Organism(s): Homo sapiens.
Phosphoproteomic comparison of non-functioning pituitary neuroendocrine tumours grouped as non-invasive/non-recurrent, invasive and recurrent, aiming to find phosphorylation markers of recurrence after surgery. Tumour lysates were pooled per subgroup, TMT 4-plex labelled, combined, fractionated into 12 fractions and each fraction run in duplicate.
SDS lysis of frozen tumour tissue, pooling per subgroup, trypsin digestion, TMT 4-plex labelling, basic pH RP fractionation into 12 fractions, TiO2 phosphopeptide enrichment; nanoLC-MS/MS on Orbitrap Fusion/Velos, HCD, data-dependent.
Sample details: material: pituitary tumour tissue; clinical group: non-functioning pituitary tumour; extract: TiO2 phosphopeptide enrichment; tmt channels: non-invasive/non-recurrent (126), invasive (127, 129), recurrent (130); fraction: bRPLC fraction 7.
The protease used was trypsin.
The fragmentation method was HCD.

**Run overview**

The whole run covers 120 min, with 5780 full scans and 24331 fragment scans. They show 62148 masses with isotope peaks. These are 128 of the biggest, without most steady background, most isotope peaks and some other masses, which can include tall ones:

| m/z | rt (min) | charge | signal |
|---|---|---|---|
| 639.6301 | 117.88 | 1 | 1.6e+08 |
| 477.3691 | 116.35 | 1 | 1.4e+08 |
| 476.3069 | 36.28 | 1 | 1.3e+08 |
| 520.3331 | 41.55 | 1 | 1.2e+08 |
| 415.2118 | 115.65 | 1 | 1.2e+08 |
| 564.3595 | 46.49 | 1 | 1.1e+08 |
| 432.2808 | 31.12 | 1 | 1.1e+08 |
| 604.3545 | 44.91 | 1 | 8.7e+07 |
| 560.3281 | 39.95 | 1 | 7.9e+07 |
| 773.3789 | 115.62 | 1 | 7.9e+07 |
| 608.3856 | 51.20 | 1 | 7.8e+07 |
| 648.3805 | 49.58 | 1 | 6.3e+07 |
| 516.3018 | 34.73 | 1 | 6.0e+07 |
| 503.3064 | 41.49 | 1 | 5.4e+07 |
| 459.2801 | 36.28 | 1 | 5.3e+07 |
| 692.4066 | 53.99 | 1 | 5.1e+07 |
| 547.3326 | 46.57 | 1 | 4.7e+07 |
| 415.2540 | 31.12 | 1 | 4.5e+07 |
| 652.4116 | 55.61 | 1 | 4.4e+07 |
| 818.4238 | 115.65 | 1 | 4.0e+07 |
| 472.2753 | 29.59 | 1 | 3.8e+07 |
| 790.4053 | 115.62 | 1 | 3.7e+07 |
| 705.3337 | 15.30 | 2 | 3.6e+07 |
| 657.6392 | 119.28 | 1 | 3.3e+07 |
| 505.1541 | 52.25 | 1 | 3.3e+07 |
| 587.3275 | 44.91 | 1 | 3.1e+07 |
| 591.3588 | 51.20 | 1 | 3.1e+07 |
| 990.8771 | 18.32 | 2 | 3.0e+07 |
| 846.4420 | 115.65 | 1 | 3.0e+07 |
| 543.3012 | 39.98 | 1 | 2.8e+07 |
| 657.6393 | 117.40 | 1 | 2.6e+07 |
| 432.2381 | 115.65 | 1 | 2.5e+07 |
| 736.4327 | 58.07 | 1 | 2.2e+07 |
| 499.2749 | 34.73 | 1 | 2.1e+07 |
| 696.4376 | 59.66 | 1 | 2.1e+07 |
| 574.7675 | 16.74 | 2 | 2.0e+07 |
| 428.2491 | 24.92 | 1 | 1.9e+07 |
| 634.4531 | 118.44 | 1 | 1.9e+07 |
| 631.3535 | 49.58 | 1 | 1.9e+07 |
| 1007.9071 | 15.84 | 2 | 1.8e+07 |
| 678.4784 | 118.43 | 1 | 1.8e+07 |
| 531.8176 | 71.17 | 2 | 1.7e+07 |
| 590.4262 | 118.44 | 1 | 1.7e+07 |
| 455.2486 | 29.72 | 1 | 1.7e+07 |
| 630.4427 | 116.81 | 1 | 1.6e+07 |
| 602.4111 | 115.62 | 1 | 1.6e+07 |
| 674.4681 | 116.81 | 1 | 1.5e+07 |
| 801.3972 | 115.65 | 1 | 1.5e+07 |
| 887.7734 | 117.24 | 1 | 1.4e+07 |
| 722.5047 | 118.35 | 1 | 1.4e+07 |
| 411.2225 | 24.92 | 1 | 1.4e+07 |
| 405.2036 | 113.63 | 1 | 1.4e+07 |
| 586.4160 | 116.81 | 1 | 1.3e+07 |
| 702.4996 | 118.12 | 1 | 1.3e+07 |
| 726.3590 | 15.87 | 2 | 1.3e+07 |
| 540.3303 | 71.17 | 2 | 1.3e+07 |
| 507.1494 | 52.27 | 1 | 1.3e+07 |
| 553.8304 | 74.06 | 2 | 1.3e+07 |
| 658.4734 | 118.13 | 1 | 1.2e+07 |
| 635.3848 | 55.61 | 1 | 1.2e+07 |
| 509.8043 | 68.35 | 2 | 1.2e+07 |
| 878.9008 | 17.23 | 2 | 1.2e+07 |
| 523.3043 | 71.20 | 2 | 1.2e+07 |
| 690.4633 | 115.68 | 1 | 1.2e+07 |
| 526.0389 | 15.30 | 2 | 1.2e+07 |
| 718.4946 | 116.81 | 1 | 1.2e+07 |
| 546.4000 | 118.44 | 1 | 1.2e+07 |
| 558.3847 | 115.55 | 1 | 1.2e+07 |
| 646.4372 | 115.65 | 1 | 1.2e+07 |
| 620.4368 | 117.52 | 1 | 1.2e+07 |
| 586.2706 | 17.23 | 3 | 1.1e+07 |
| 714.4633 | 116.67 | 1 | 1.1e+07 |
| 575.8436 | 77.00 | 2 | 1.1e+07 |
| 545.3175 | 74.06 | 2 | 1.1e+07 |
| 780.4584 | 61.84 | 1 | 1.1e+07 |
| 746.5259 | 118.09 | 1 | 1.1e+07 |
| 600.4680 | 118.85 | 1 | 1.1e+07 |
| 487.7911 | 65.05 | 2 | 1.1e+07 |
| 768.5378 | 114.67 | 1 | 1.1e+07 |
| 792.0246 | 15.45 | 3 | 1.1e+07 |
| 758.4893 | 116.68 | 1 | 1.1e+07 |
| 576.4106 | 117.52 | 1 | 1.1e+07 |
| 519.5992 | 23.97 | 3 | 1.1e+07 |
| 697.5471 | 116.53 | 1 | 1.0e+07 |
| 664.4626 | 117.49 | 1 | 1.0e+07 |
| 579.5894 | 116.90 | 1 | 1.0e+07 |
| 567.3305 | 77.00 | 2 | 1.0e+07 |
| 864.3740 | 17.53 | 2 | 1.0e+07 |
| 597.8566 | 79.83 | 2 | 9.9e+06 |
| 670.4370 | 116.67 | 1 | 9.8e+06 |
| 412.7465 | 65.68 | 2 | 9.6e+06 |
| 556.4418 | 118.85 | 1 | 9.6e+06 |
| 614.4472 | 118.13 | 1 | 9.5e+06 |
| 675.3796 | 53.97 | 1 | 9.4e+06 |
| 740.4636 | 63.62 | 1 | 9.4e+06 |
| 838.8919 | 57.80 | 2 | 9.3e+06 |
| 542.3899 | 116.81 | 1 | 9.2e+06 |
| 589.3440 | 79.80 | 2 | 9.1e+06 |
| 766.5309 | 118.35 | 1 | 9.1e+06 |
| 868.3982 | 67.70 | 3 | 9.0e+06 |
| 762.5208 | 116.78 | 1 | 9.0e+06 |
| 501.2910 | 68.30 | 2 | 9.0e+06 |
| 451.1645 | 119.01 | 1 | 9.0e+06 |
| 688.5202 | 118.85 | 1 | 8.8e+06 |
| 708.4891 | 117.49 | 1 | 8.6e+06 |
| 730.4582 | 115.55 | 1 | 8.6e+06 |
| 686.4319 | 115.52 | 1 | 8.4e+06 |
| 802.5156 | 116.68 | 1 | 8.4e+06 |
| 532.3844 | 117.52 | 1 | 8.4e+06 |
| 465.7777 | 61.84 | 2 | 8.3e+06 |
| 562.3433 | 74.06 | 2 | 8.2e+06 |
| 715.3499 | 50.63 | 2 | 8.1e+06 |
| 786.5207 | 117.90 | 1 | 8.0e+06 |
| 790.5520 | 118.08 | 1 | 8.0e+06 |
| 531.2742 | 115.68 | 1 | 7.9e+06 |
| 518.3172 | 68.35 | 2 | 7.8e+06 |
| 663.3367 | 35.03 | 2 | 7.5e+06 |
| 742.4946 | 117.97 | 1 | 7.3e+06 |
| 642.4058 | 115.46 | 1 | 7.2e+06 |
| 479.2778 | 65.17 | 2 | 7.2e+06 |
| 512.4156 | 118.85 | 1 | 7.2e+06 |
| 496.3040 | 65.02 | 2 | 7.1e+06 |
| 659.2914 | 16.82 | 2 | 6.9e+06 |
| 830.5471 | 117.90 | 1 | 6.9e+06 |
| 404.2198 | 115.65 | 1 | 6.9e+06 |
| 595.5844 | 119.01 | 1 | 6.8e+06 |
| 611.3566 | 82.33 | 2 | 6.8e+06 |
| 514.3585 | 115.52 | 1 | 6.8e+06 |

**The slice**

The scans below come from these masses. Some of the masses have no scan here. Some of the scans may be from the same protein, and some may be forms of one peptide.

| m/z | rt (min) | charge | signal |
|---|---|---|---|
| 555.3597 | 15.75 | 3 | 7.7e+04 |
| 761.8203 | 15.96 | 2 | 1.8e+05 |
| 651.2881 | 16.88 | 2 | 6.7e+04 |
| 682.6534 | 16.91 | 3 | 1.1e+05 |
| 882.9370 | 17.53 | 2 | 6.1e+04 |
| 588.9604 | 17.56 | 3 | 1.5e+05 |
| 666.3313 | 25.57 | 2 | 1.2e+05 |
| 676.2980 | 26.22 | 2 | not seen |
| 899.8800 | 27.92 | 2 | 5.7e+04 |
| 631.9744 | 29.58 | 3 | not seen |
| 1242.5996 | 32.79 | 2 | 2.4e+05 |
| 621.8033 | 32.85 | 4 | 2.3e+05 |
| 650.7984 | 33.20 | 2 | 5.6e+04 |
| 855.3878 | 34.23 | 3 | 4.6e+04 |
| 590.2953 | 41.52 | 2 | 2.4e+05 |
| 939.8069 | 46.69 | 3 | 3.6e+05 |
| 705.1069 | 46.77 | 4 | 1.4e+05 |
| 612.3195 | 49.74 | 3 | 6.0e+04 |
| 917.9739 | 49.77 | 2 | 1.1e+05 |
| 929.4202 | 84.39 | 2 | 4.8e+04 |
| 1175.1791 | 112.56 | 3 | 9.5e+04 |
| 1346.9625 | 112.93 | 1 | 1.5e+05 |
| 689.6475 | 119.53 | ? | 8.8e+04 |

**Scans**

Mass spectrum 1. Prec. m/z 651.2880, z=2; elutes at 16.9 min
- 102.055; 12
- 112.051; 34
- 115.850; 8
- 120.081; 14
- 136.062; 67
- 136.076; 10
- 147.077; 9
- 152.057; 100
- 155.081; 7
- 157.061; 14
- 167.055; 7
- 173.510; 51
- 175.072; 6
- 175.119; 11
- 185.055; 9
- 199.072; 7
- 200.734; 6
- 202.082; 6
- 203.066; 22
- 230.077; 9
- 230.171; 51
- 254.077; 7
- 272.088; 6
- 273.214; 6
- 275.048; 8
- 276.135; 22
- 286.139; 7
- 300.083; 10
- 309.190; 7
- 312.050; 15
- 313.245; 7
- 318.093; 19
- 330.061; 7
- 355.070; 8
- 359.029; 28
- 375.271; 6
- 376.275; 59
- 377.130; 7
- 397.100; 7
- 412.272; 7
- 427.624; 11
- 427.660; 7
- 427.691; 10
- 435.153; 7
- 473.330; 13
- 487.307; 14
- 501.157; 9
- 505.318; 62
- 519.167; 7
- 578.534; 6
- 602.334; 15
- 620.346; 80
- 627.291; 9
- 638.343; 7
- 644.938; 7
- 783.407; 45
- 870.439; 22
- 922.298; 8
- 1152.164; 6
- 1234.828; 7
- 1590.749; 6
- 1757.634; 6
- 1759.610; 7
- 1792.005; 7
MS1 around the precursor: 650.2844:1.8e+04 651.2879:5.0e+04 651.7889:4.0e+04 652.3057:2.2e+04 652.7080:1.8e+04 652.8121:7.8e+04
Candidate: SDDNSYDEK[+229.1629], probability 0.99
Protein: Serine--tRNA ligase, cytoplasmic (SARS1, P49591)
Annotated peaks:
376.275 → y(1)+
505.318 → y(2)+
620.346 → y(3)+
783.407 → y(4)+
870.439 → y(5)+
203.066 → b(2)+
318.093 → b(3)+
519.167 → b(5)+
487.307 → y(2)-H2O+
602.334 → y(3)-H2O+
185.055 → b(2)-H2O+
300.083 → b(3)-H2O+
501.157 → b(5)-H2O+
175.072 → a(2)+
102.055 → E immonium
136.076 → Y immonium
230.171 → cleaved tag

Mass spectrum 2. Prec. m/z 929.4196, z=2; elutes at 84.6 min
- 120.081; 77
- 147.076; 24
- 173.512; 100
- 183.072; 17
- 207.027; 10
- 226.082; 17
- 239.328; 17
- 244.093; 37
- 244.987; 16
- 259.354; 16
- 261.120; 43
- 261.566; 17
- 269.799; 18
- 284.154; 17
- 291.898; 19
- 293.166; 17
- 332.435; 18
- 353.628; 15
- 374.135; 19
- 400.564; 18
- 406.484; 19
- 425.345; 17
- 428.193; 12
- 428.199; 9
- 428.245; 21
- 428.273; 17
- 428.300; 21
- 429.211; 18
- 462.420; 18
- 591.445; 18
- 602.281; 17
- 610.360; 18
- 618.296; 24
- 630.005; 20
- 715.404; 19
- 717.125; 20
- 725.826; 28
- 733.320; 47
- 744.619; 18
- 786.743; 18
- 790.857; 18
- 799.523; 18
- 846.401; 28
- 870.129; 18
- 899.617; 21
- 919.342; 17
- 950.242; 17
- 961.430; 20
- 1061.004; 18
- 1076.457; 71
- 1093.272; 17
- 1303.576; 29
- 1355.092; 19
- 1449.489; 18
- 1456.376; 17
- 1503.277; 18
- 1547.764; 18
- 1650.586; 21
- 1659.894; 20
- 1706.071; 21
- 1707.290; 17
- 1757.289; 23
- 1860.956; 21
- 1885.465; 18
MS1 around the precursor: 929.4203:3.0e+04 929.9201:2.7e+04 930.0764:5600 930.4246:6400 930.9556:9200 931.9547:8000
Candidate: [+229.1629]-DASDDLDDLNFFNQ, probability 0.99
Protein: Eukaryotic translation initiation factor 2 subunit 2 (EIF2S2, P20042)
Annotated peaks:
147.076 → y(1)+
261.120 → y(2)+
618.296 → b(4)+
733.320 → b(5)+
846.401 → b(6)+
961.430 → b(7)+
1076.457 → b(8)+
1303.576 → b(10)+
244.093 → y(2)-NH3+
120.081 → F immonium

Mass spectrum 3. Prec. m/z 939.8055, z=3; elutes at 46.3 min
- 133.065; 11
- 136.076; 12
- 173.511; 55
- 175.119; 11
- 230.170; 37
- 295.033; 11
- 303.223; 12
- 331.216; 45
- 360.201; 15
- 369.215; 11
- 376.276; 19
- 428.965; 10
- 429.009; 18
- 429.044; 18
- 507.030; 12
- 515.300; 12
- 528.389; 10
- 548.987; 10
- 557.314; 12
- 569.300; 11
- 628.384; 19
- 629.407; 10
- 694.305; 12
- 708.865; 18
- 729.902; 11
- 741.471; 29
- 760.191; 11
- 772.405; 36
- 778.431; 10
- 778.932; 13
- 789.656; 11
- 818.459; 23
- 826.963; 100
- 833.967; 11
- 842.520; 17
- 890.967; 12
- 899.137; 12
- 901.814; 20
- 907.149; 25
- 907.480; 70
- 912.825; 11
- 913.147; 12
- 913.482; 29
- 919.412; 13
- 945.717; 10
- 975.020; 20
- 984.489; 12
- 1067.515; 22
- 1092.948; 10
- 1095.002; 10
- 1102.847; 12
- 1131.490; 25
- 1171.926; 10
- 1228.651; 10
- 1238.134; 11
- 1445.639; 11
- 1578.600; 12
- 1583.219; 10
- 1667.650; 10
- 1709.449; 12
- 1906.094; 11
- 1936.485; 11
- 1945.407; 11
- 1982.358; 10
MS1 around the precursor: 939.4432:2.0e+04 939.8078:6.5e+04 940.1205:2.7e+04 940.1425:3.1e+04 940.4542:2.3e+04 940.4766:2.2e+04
Candidate: [+229.1629]-TPESQPDT[+79.9663]PPGTPLVSQDEK[+229.1629]R, probability 0.90
Protein: Bifunctional polynucleotide phosphatase/kinase (PNKP, Q96T60)
Annotated peaks:
175.119 → y(1)+
729.902 → y(11)++
778.431 → y(12)++
826.963 → y(13)++
331.216 → b(1)+
557.314 → b(3)+
772.405 → b(5)+
984.489 → b(7)+
818.459 → y(13)-NH3++
1067.515 → b(8)-H3PO4+
303.223 → a(1)+
907.149 → p-H3PO4+++
369.215 → int(GTPL)
230.170 → cleaved tag
778.932 → y(12)++ isotope
907.480 → p-H3PO4+++ isotope

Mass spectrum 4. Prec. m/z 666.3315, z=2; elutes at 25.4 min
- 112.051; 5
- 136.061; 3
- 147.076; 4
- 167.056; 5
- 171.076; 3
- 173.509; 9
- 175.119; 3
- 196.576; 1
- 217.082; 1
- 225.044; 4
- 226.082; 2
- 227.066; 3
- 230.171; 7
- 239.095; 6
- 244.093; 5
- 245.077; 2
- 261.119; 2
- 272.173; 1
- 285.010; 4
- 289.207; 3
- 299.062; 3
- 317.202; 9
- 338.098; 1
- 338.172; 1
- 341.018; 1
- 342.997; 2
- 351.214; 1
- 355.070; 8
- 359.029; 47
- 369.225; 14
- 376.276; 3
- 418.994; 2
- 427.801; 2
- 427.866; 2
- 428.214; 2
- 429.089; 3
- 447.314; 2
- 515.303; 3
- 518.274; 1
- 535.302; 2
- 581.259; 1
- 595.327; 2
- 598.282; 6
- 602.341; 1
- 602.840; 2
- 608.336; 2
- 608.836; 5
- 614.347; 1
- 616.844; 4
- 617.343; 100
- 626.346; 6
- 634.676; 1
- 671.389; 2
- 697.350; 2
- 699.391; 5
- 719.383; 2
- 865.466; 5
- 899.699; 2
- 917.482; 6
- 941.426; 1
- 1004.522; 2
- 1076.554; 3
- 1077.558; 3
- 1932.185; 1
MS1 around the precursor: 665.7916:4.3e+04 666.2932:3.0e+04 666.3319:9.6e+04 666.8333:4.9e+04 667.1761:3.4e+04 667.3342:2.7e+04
Candidate: [+229.1629]-SPTPSPS[+79.9663]PPR, probability 0.98
Protein: Serine/arginine repetitive matrix protein 1 (SRRM1, Q8IYB3)
Annotated peaks:
175.119 → y(1)+
272.173 → y(2)+
369.225 → y(3)+
317.202 → b(1)+
515.303 → b(3)+
699.391 → b(5)+
351.214 → y(3)-H2O+
535.302 → y(5)-H3PO4+
719.383 → y(7)-H3PO4+
917.482 → y(9)-H3PO4+
865.466 → b(7)-H3PO4+
289.207 → a(1)+
671.389 → a(5)+
617.343 → p-H3PO4++
230.171 → cleaved tag

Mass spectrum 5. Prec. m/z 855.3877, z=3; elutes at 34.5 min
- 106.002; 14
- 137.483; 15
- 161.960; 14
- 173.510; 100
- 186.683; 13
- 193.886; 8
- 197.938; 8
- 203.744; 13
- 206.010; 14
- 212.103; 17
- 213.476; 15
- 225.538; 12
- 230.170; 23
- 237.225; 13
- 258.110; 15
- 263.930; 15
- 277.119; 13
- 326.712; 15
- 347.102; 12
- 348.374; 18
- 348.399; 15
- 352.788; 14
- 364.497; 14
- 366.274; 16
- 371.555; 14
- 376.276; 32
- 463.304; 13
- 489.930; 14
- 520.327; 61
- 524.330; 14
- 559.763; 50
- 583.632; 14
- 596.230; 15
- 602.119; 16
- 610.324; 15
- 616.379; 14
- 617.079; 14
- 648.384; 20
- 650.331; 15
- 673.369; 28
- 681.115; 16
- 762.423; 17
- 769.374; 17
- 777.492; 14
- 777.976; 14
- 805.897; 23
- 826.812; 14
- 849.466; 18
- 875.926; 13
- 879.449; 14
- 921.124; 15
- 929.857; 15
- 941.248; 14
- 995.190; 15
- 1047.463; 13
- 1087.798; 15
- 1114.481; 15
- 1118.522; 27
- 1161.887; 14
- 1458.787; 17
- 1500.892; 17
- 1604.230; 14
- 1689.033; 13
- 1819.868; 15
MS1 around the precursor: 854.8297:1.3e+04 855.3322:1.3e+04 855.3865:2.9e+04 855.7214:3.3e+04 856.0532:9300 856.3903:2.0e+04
Candidate: [+229.1629]-DQTVSDNELQEM[+15.9949]S[+79.9663]NQGSK[+229.1629], probability 0.65; alternatively [+229.1629]-DQTVS[+79.9663]DNELQEM[+15.9949]SNQGSK[+229.1629], probability 0.10
The site of the modification is ambiguous.
Protein: Clusterin (CLU, P10909), if the peptide is right
Annotated peaks (top candidate):
376.276 → y(1)+
463.304 → y(2)+
520.327 → y(3)+
648.384 → y(4)+
762.423 → y(5)+
673.369 → b(4)+
1118.522 → b(8)+
230.170 → cleaved tag

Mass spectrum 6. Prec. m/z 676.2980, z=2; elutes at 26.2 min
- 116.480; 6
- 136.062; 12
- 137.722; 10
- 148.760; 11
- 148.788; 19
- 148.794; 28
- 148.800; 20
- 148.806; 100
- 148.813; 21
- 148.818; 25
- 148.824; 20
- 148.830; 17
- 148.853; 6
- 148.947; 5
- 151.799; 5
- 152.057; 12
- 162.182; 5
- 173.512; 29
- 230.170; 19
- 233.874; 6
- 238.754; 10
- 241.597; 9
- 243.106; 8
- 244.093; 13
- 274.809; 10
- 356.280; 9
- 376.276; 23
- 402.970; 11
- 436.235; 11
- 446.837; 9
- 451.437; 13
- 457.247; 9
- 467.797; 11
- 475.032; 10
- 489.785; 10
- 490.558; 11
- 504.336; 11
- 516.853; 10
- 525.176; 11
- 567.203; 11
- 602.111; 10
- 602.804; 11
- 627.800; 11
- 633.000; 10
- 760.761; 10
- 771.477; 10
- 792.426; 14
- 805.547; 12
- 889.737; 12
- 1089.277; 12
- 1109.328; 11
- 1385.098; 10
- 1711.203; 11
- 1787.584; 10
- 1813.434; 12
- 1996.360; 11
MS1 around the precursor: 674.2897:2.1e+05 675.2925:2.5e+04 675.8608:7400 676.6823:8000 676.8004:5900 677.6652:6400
Candidate: none found

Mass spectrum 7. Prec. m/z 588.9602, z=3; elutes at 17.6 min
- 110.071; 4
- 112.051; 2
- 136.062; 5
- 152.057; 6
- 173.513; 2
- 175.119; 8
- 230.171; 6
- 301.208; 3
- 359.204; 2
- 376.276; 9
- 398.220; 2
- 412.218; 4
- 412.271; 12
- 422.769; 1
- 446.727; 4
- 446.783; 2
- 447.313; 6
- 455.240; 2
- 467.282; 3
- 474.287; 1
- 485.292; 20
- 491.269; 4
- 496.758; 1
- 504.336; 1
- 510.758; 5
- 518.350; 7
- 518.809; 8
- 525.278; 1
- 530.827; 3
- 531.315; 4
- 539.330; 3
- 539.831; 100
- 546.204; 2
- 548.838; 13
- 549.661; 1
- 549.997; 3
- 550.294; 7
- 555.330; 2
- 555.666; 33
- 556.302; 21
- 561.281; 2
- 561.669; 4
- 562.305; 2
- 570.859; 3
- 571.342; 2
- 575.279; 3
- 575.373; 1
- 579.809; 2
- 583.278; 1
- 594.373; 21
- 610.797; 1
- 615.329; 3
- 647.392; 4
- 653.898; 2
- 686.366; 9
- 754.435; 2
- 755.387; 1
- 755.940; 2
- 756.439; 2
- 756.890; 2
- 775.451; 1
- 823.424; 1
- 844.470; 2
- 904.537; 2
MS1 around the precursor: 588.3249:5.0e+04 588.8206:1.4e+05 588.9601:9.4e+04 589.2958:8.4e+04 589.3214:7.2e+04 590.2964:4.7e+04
Candidate: [+229.1629]-QNVDHS[+79.9663]QEAAK[+229.1629], probability 0.99
Protein: Sulfhydryl oxidase 1 (QSOX1, O00391)
Annotated peaks:
376.276 → y(1)+
447.313 → y(2)+
518.350 → y(3)+
647.392 → y(4)+
775.451 → y(5)+
571.342 → b(3)+
686.366 → b(4)+
823.424 → b(5)+
412.218 → b(5)++
844.470 → y(6)-H3PO4+
491.269 → y(7)-H3PO4++
446.727 → b(6)-H3PO4++
510.758 → b(7)-H3PO4++
575.279 → b(8)-H3PO4++
610.797 → b(9)-H3PO4++
556.302 → p-H3PO4+++
110.071 → H immonium
230.171 → cleaved tag

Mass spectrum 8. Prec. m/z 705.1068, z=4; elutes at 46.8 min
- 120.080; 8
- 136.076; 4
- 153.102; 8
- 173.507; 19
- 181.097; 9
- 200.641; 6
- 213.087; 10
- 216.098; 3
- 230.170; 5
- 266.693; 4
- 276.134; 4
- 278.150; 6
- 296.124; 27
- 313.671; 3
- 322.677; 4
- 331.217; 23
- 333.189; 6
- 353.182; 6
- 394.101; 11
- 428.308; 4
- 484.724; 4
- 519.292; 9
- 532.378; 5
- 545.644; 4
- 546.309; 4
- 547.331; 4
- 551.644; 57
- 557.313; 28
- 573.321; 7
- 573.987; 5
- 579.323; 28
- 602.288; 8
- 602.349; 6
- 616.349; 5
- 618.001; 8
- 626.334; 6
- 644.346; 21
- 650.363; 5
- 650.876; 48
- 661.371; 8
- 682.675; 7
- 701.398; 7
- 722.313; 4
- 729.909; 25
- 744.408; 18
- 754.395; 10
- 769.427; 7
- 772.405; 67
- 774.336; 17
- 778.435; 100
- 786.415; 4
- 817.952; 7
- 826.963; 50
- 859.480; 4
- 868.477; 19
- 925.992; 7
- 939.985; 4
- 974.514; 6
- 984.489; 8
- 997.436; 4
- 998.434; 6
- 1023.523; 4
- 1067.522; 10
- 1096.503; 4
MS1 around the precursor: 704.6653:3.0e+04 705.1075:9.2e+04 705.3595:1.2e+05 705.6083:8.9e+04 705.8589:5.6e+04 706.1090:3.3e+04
The same neutral mass as scan 3, at another charge and at about the same time. Recurring here: scan 3's b(1)+, b(3)+, b(5)+, b(7)+, y(11)++, y(12)++ and y(13)++.
Candidate: [+229.1629]-TPESQPDT[+79.9663]PPGTPLVSQDEK[+229.1629]R, probability 0.99
Protein: Bifunctional polynucleotide phosphatase/kinase (PNKP, Q96T60)
Annotated peaks:
532.378 → y(2)+
266.693 → y(2)++
602.349 → y(8)++
650.876 → y(9)++
701.398 → y(10)++
729.909 → y(11)++
778.435 → y(12)++
519.292 → y(12)+++
826.963 → y(13)++
551.644 → y(13)+++
682.675 → y(16)+++
331.217 → b(1)+
557.313 → b(3)+
644.346 → b(4)+
772.405 → b(5)+
984.489 → b(7)+
974.514 → y(6)-NH3+
769.427 → y(12)-H2O++
817.952 → y(13)-H2O++
868.477 → y(14)-H3PO4++
925.992 → y(15)-H3PO4++
626.334 → b(4)-H2O+
754.395 → b(5)-H2O+
1067.522 → b(8)-H3PO4+
616.349 → a(4)+
744.408 → a(5)+
213.087 → int(PD)
216.098 → int(SQ)
353.182 → int(PPGT)
394.101 → int(PDT[+79.9663])
230.170 → cleaved tag

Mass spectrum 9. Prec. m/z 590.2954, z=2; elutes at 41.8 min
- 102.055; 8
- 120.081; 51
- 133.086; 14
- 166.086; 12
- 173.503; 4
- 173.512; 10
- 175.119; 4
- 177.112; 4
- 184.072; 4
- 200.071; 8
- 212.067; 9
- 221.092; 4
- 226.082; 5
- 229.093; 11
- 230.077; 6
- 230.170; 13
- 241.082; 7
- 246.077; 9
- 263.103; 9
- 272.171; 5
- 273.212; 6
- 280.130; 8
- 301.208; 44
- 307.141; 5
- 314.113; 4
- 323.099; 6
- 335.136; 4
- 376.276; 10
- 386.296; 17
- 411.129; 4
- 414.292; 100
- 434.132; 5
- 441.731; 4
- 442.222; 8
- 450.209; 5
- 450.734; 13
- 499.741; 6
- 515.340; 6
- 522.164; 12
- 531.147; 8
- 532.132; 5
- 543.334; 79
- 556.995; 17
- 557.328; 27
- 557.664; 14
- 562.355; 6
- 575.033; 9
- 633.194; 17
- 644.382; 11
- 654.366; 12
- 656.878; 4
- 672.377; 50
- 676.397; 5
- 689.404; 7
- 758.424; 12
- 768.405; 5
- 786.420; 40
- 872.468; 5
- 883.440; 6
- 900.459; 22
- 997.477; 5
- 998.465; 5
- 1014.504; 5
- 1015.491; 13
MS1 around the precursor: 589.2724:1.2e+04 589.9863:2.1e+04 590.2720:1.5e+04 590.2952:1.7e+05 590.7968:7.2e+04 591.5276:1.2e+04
Candidate: [+229.1629]-ALEENNNF, probability 0.50; alternatively [+229.1629]-AIEENNNF, probability 0.50
Leucine and isoleucine cannot be told apart here.
Protein: Stathmin-3 (STMN3, Q9NZ72) (or a close relative)
Annotated peaks (top candidate):
166.086 → y(1)+
280.130 → y(2)+
301.208 → b(1)+
414.292 → b(2)+
543.334 → b(3)+
672.377 → b(4)+
786.420 → b(5)+
900.459 → b(6)+
1014.504 → b(7)+
263.103 → y(2)-NH3+
654.366 → b(4)-H2O+
768.405 → b(5)-H2O+
883.440 → b(6)-NH3+
997.477 → b(7)-NH3+
273.212 → a(1)+
386.296 → a(2)+
515.340 → a(3)+
644.382 → a(4)+
758.424 → a(5)+
872.468 → a(6)+
229.093 → int(NN)
102.055 → E immonium
120.081 → F immonium
230.170 → cleaved tag

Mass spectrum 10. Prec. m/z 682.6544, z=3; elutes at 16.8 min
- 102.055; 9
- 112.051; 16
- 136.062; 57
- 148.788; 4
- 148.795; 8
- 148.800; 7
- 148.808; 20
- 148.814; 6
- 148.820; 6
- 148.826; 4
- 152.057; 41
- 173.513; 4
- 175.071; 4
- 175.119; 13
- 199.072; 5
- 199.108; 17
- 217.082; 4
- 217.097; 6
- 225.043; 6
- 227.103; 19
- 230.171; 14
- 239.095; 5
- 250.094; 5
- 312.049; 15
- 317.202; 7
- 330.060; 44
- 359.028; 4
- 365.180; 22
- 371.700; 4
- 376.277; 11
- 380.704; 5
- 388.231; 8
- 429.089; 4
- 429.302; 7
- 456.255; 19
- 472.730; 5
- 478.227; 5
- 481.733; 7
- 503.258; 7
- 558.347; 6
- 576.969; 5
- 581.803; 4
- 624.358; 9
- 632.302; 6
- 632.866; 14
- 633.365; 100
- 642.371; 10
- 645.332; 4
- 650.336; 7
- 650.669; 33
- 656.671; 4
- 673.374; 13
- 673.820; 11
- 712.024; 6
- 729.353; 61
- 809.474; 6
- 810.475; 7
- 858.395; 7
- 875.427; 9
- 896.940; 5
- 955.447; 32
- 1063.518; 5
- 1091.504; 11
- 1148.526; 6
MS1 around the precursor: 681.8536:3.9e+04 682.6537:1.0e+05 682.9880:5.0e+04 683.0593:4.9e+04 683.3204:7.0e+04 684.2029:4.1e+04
Candidate: K[+229.1629]AEDSDSEPEPEDNVR, probability 0.99
Protein: 5'-3' exoribonuclease 2 (XRN2, Q9H0D6)
Annotated peaks:
175.119 → y(1)+
388.231 → y(3)+
503.258 → y(4)+
632.302 → y(5)+
729.353 → y(6)+
365.180 → y(6)++
858.395 → y(7)+
955.447 → y(8)+
478.227 → y(8)++
429.302 → b(2)+
558.347 → b(3)+
673.374 → b(4)+
380.704 → b(5)++
875.427 → b(6)+
481.733 → b(7)++
1091.504 → b(8)+
371.700 → b(5)-H2O++
472.730 → b(7)-H2O++
102.055 → E immonium
230.171 → cleaved tag

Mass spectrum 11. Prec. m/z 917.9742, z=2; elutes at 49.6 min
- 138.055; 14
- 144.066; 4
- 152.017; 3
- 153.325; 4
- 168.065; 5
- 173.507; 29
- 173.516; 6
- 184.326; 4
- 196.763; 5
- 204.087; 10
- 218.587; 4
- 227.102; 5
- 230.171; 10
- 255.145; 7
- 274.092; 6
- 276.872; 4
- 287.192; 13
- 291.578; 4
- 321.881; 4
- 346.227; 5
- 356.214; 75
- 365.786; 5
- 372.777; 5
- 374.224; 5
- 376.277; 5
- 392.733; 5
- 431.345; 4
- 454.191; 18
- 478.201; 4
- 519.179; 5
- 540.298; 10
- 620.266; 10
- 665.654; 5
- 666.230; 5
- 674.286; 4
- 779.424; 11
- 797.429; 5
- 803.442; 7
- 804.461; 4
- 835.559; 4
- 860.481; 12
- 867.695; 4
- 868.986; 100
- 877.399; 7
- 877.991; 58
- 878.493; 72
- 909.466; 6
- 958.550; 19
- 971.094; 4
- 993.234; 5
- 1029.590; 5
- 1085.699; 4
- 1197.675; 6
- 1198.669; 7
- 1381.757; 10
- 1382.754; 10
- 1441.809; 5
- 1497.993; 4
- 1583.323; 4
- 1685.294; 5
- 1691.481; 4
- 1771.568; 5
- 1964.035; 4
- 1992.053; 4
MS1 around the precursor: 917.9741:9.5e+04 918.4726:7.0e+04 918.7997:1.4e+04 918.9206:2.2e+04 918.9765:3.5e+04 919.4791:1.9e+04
Candidate: [+229.1629]-GS[+79.9663]PSPAAPGPPAGPLPR, probability 0.90
Protein: Capping protein, Arp2/3 and myosin-I linker protein 2 (CARMIL2, Q6F5E8)
Annotated peaks:
804.461 → y(8)+
958.550 → y(10)+
1029.590 → y(11)+
1197.675 → y(13)+
1381.757 → y(15)+
287.192 → b(1)+
454.191 → b(2)+
877.399 → b(7)+
255.145 → y(2)-NH3+
356.214 → b(2)-H3PO4+
540.298 → b(4)-H3PO4+
620.266 → b(4)-H2O+
779.424 → b(7)-H3PO4+
868.986 → p-H3PO4++
909.466 → p-NH3++
230.171 → cleaved tag
1198.669 → y(13)+ isotope
1382.754 → y(15)+ isotope

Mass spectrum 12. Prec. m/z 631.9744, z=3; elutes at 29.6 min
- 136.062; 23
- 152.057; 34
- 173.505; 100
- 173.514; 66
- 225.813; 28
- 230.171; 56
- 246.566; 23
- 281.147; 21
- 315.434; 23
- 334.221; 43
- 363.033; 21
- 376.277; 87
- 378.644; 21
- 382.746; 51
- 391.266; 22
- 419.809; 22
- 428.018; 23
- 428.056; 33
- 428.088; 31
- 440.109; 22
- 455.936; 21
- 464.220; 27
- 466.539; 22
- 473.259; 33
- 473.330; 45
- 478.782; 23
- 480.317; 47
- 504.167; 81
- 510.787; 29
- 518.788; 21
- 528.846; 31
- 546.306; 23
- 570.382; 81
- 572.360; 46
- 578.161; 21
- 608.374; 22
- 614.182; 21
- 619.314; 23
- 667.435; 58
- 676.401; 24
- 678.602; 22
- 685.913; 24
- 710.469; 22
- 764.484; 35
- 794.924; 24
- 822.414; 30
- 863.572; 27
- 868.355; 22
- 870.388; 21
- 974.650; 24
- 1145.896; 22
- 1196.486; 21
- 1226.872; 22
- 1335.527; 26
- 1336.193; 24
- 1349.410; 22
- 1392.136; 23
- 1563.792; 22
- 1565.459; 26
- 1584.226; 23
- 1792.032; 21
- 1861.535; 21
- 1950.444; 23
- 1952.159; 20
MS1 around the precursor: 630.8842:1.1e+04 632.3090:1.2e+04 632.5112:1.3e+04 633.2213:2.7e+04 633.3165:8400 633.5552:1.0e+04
Candidate: [+229.1629]-SSS[+79.9663]PEAM[+15.9949]DPPPPK[+229.1629], probability 0.70; alternatively [+229.1629]-SS[+79.9663]SPEAM[+15.9949]DPPPPK[+229.1629], probability 0.20; alternatively [+229.1629]-S[+79.9663]SSPEAM[+15.9949]DPPPPK[+229.1629], probability 0.05
The site of the modification is ambiguous.
Protein: Zinc finger protein 580 (ZNF580, Q9UK33)
Annotated peaks (top candidate):
376.277 → y(1)+
473.330 → y(2)+
570.382 → y(3)+
667.435 → y(4)+
334.221 → y(4)++
764.484 → y(5)+
382.746 → y(5)++
473.259 → b(3)-H3PO4+
230.171 → cleaved tag

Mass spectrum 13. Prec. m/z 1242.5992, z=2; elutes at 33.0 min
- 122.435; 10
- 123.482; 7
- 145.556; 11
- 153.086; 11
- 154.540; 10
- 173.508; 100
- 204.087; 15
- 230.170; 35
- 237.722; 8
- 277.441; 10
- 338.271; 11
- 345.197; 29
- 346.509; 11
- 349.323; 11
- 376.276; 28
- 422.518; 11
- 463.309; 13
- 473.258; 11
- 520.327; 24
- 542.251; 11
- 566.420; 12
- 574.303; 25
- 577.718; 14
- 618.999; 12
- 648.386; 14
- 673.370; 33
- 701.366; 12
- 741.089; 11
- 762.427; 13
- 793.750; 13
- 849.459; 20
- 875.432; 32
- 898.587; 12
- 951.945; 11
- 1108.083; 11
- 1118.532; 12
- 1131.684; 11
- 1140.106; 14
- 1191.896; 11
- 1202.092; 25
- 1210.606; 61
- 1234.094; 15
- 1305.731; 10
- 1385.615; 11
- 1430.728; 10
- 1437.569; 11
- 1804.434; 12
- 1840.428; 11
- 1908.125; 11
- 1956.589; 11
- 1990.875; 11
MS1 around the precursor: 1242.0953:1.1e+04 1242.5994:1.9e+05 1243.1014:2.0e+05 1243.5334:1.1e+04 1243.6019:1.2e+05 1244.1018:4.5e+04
Candidate: [+229.1629]-DQTVSDNELQEM[+15.9949]SNQGSK[+229.1629], probability 0.99
Protein: Clusterin (CLU, P10909)
Annotated peaks:
376.276 → y(1)+
463.309 → y(2)+
520.327 → y(3)+
648.386 → y(4)+
762.427 → y(5)+
849.459 → y(6)+
345.197 → b(1)+
473.258 → b(2)+
574.303 → b(3)+
673.370 → b(4)+
875.432 → b(6)+
1118.532 → b(8)+
1210.606 → p-CH4SO++
1234.094 → p-NH3++
230.170 → cleaved tag

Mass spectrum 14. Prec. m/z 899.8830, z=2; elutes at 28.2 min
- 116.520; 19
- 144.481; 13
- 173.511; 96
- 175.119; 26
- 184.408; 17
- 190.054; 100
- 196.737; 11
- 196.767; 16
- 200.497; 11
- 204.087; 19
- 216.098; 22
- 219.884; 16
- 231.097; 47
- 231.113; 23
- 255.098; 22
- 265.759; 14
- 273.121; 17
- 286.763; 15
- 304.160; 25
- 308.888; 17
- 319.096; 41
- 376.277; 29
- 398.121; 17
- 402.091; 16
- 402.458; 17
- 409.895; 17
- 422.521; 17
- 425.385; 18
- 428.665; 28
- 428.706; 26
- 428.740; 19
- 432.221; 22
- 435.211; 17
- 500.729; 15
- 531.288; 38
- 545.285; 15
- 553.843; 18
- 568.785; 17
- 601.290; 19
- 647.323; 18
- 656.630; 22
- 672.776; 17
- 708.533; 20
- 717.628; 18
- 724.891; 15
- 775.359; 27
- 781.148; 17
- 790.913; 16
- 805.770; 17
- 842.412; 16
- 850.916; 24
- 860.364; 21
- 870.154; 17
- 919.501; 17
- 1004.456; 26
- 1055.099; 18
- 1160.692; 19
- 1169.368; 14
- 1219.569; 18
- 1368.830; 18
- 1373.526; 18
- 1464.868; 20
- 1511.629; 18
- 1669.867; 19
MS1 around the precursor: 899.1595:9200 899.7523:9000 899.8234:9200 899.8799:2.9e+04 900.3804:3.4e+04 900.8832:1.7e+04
Candidate: [+42.0106]-M[+15.9949]EFNNTTQEDVQER, probability 0.99
Protein: Golgin subfamily B member 1 (GOLGB1, Q14789)
Annotated peaks:
175.119 → y(1)+
304.160 → y(2)+
432.221 → y(3)+
531.288 → y(4)+
775.359 → y(6)+
1004.456 → y(8)+
1219.569 → y(10)+
190.054 → b(1)+
319.096 → b(2)+
255.098 → b(2)-CH4SO+

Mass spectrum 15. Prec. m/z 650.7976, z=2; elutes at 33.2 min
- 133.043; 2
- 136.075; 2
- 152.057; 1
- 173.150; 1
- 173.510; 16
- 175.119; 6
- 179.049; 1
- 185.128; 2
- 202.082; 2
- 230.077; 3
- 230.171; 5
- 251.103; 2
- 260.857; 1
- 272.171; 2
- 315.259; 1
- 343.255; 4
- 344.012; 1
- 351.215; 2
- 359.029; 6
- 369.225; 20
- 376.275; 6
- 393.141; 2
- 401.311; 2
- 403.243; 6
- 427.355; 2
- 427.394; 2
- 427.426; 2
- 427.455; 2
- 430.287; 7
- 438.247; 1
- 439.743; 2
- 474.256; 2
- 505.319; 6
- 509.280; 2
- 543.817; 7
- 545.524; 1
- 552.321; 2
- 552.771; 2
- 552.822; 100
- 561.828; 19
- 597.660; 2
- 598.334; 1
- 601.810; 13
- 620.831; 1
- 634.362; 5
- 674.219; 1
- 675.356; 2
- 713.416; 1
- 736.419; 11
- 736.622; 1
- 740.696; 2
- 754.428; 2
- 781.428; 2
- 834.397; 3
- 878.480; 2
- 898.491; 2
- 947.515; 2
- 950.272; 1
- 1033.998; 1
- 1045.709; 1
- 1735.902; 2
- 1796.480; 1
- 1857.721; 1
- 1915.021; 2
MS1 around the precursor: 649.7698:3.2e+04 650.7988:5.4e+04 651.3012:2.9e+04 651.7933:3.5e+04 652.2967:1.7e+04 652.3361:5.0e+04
Candidate: [+229.1629]-LSPS[+79.9663]AS[+79.9663]PPR, probability 0.95
Protein: Serine/arginine repetitive matrix protein 1 (SRRM1, Q8IYB3)
Annotated peaks:
175.119 → y(1)+
272.171 → y(2)+
369.225 → y(3)+
343.255 → b(1)+
430.287 → b(2)+
351.215 → y(3)-H2O+
438.247 → y(4)-H3PO4+
509.280 → y(5)-H3PO4+
834.397 → b(6)-H3PO4+
315.259 → a(1)+
601.810 → p-H3PO4++
230.171 → cleaved tag

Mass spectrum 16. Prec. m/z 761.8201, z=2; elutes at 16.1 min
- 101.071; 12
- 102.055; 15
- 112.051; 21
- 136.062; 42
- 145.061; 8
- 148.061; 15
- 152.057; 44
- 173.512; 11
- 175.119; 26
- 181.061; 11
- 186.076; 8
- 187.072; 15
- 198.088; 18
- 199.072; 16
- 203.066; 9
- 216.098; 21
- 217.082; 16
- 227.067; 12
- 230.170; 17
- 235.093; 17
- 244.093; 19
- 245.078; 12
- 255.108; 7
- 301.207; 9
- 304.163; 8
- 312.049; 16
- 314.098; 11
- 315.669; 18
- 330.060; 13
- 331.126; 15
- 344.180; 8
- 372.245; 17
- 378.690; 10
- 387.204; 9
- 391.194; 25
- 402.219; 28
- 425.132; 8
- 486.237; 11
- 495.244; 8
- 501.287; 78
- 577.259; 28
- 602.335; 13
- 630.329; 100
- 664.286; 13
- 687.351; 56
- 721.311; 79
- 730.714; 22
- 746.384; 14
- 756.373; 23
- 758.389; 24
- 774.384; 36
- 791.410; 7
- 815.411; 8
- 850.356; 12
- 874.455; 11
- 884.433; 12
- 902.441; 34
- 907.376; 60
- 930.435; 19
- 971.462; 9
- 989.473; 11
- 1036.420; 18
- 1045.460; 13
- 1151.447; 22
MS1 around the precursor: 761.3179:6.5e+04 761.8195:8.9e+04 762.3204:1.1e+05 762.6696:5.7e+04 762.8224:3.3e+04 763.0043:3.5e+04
Candidate: [+229.1629]-AAEEQGDDQDSE, probability 0.99
Protein: Heterogeneous nuclear ribonucleoprotein U-like protein 2 (HNRNPUL2, Q1KMD3)
Annotated peaks:
148.061 → y(1)+
235.093 → y(2)+
301.207 → b(1)+
372.245 → b(2)+
501.287 → b(3)+
630.329 → b(4)+
758.389 → b(5)+
815.411 → b(6)+
930.435 → b(7)+
1045.460 → b(8)+
217.082 → y(2)-H2O+
602.335 → a(4)+
902.441 → a(7)+
331.126 → int(QDS)
101.071 → Q immonium
102.055 → E immonium
230.170 → cleaved tag

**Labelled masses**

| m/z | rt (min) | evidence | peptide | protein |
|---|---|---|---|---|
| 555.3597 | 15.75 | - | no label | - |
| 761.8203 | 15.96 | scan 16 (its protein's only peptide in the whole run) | [+229.1629]-AAEEQGDDQDSE | HNRNPUL2 (rests on one peptide) |
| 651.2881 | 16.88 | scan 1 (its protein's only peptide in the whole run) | SDDNSYDEK[+229.1629] | SARS1 (rests on one peptide) |
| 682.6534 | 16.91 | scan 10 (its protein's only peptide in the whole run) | K[+229.1629]AEDSDSEPEPEDNVR | XRN2 (rests on one peptide) |
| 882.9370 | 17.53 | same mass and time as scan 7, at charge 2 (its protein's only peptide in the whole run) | [+229.1629]-QNVDHS[+79.9663]QEAAK[+229.1629] | QSOX1 (rests on one peptide) |
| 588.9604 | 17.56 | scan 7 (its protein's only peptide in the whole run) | [+229.1629]-QNVDHS[+79.9663]QEAAK[+229.1629] | QSOX1 (rests on one peptide) |
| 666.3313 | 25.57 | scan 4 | [+229.1629]-SPTPSPS[+79.9663]PPR | SRRM1 |
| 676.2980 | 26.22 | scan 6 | no label | - |
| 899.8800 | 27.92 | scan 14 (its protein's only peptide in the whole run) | [+42.0106]-M[+15.9949]EFNNTTQEDVQER | GOLGB1 (rests on one peptide) |
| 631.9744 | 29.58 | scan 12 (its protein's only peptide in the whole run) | [+229.1629]-SSS[+79.9663]PEAM[+15.9949]DPPPPK[+229.1629] (site uncertain) | ZNF580 (rests on one peptide) |
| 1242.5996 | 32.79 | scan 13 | [+229.1629]-DQTVSDNELQEM[+15.9949]SNQGSK[+229.1629] | CLU |
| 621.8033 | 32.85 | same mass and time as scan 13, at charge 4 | [+229.1629]-DQTVSDNELQEM[+15.9949]SNQGSK[+229.1629] | CLU |
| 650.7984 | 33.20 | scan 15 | [+229.1629]-LSPS[+79.9663]AS[+79.9663]PPR | SRRM1 |
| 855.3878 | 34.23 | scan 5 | [+229.1629]-DQTVSDNELQEM[+15.9949]S[+79.9663]NQGSK[+229.1629] (uncertain) | CLU, if the peptide is right |
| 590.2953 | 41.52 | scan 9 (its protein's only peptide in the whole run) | [+229.1629]-ALEENNNF (I or L uncertain) | STMN3 (or a close relative) (rests on one peptide) |
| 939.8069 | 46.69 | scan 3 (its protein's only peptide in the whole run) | [+229.1629]-TPESQPDT[+79.9663]PPGTPLVSQDEK[+229.1629]R | PNKP (rests on one peptide) |
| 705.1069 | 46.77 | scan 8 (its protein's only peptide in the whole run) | [+229.1629]-TPESQPDT[+79.9663]PPGTPLVSQDEK[+229.1629]R | PNKP (rests on one peptide) |
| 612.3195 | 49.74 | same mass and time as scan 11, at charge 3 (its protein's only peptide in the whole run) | [+229.1629]-GS[+79.9663]PSPAAPGPPAGPLPR | CARMIL2 (rests on one peptide) |
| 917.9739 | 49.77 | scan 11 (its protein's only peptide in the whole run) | [+229.1629]-GS[+79.9663]PSPAAPGPPAGPLPR | CARMIL2 (rests on one peptide) |
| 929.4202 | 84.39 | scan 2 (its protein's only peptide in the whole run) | [+229.1629]-DASDDLDDLNFFNQ | EIF2S2 (rests on one peptide) |
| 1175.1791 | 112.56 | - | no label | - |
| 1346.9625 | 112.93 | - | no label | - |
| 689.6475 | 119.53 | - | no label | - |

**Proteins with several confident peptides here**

- Scans 4 and 15: 2 peptides of Serine/arginine repetitive matrix protein 1 (SRRM1, Q8IYB3). These scans cover residues 388-396 and 791-800 of its 904 residues.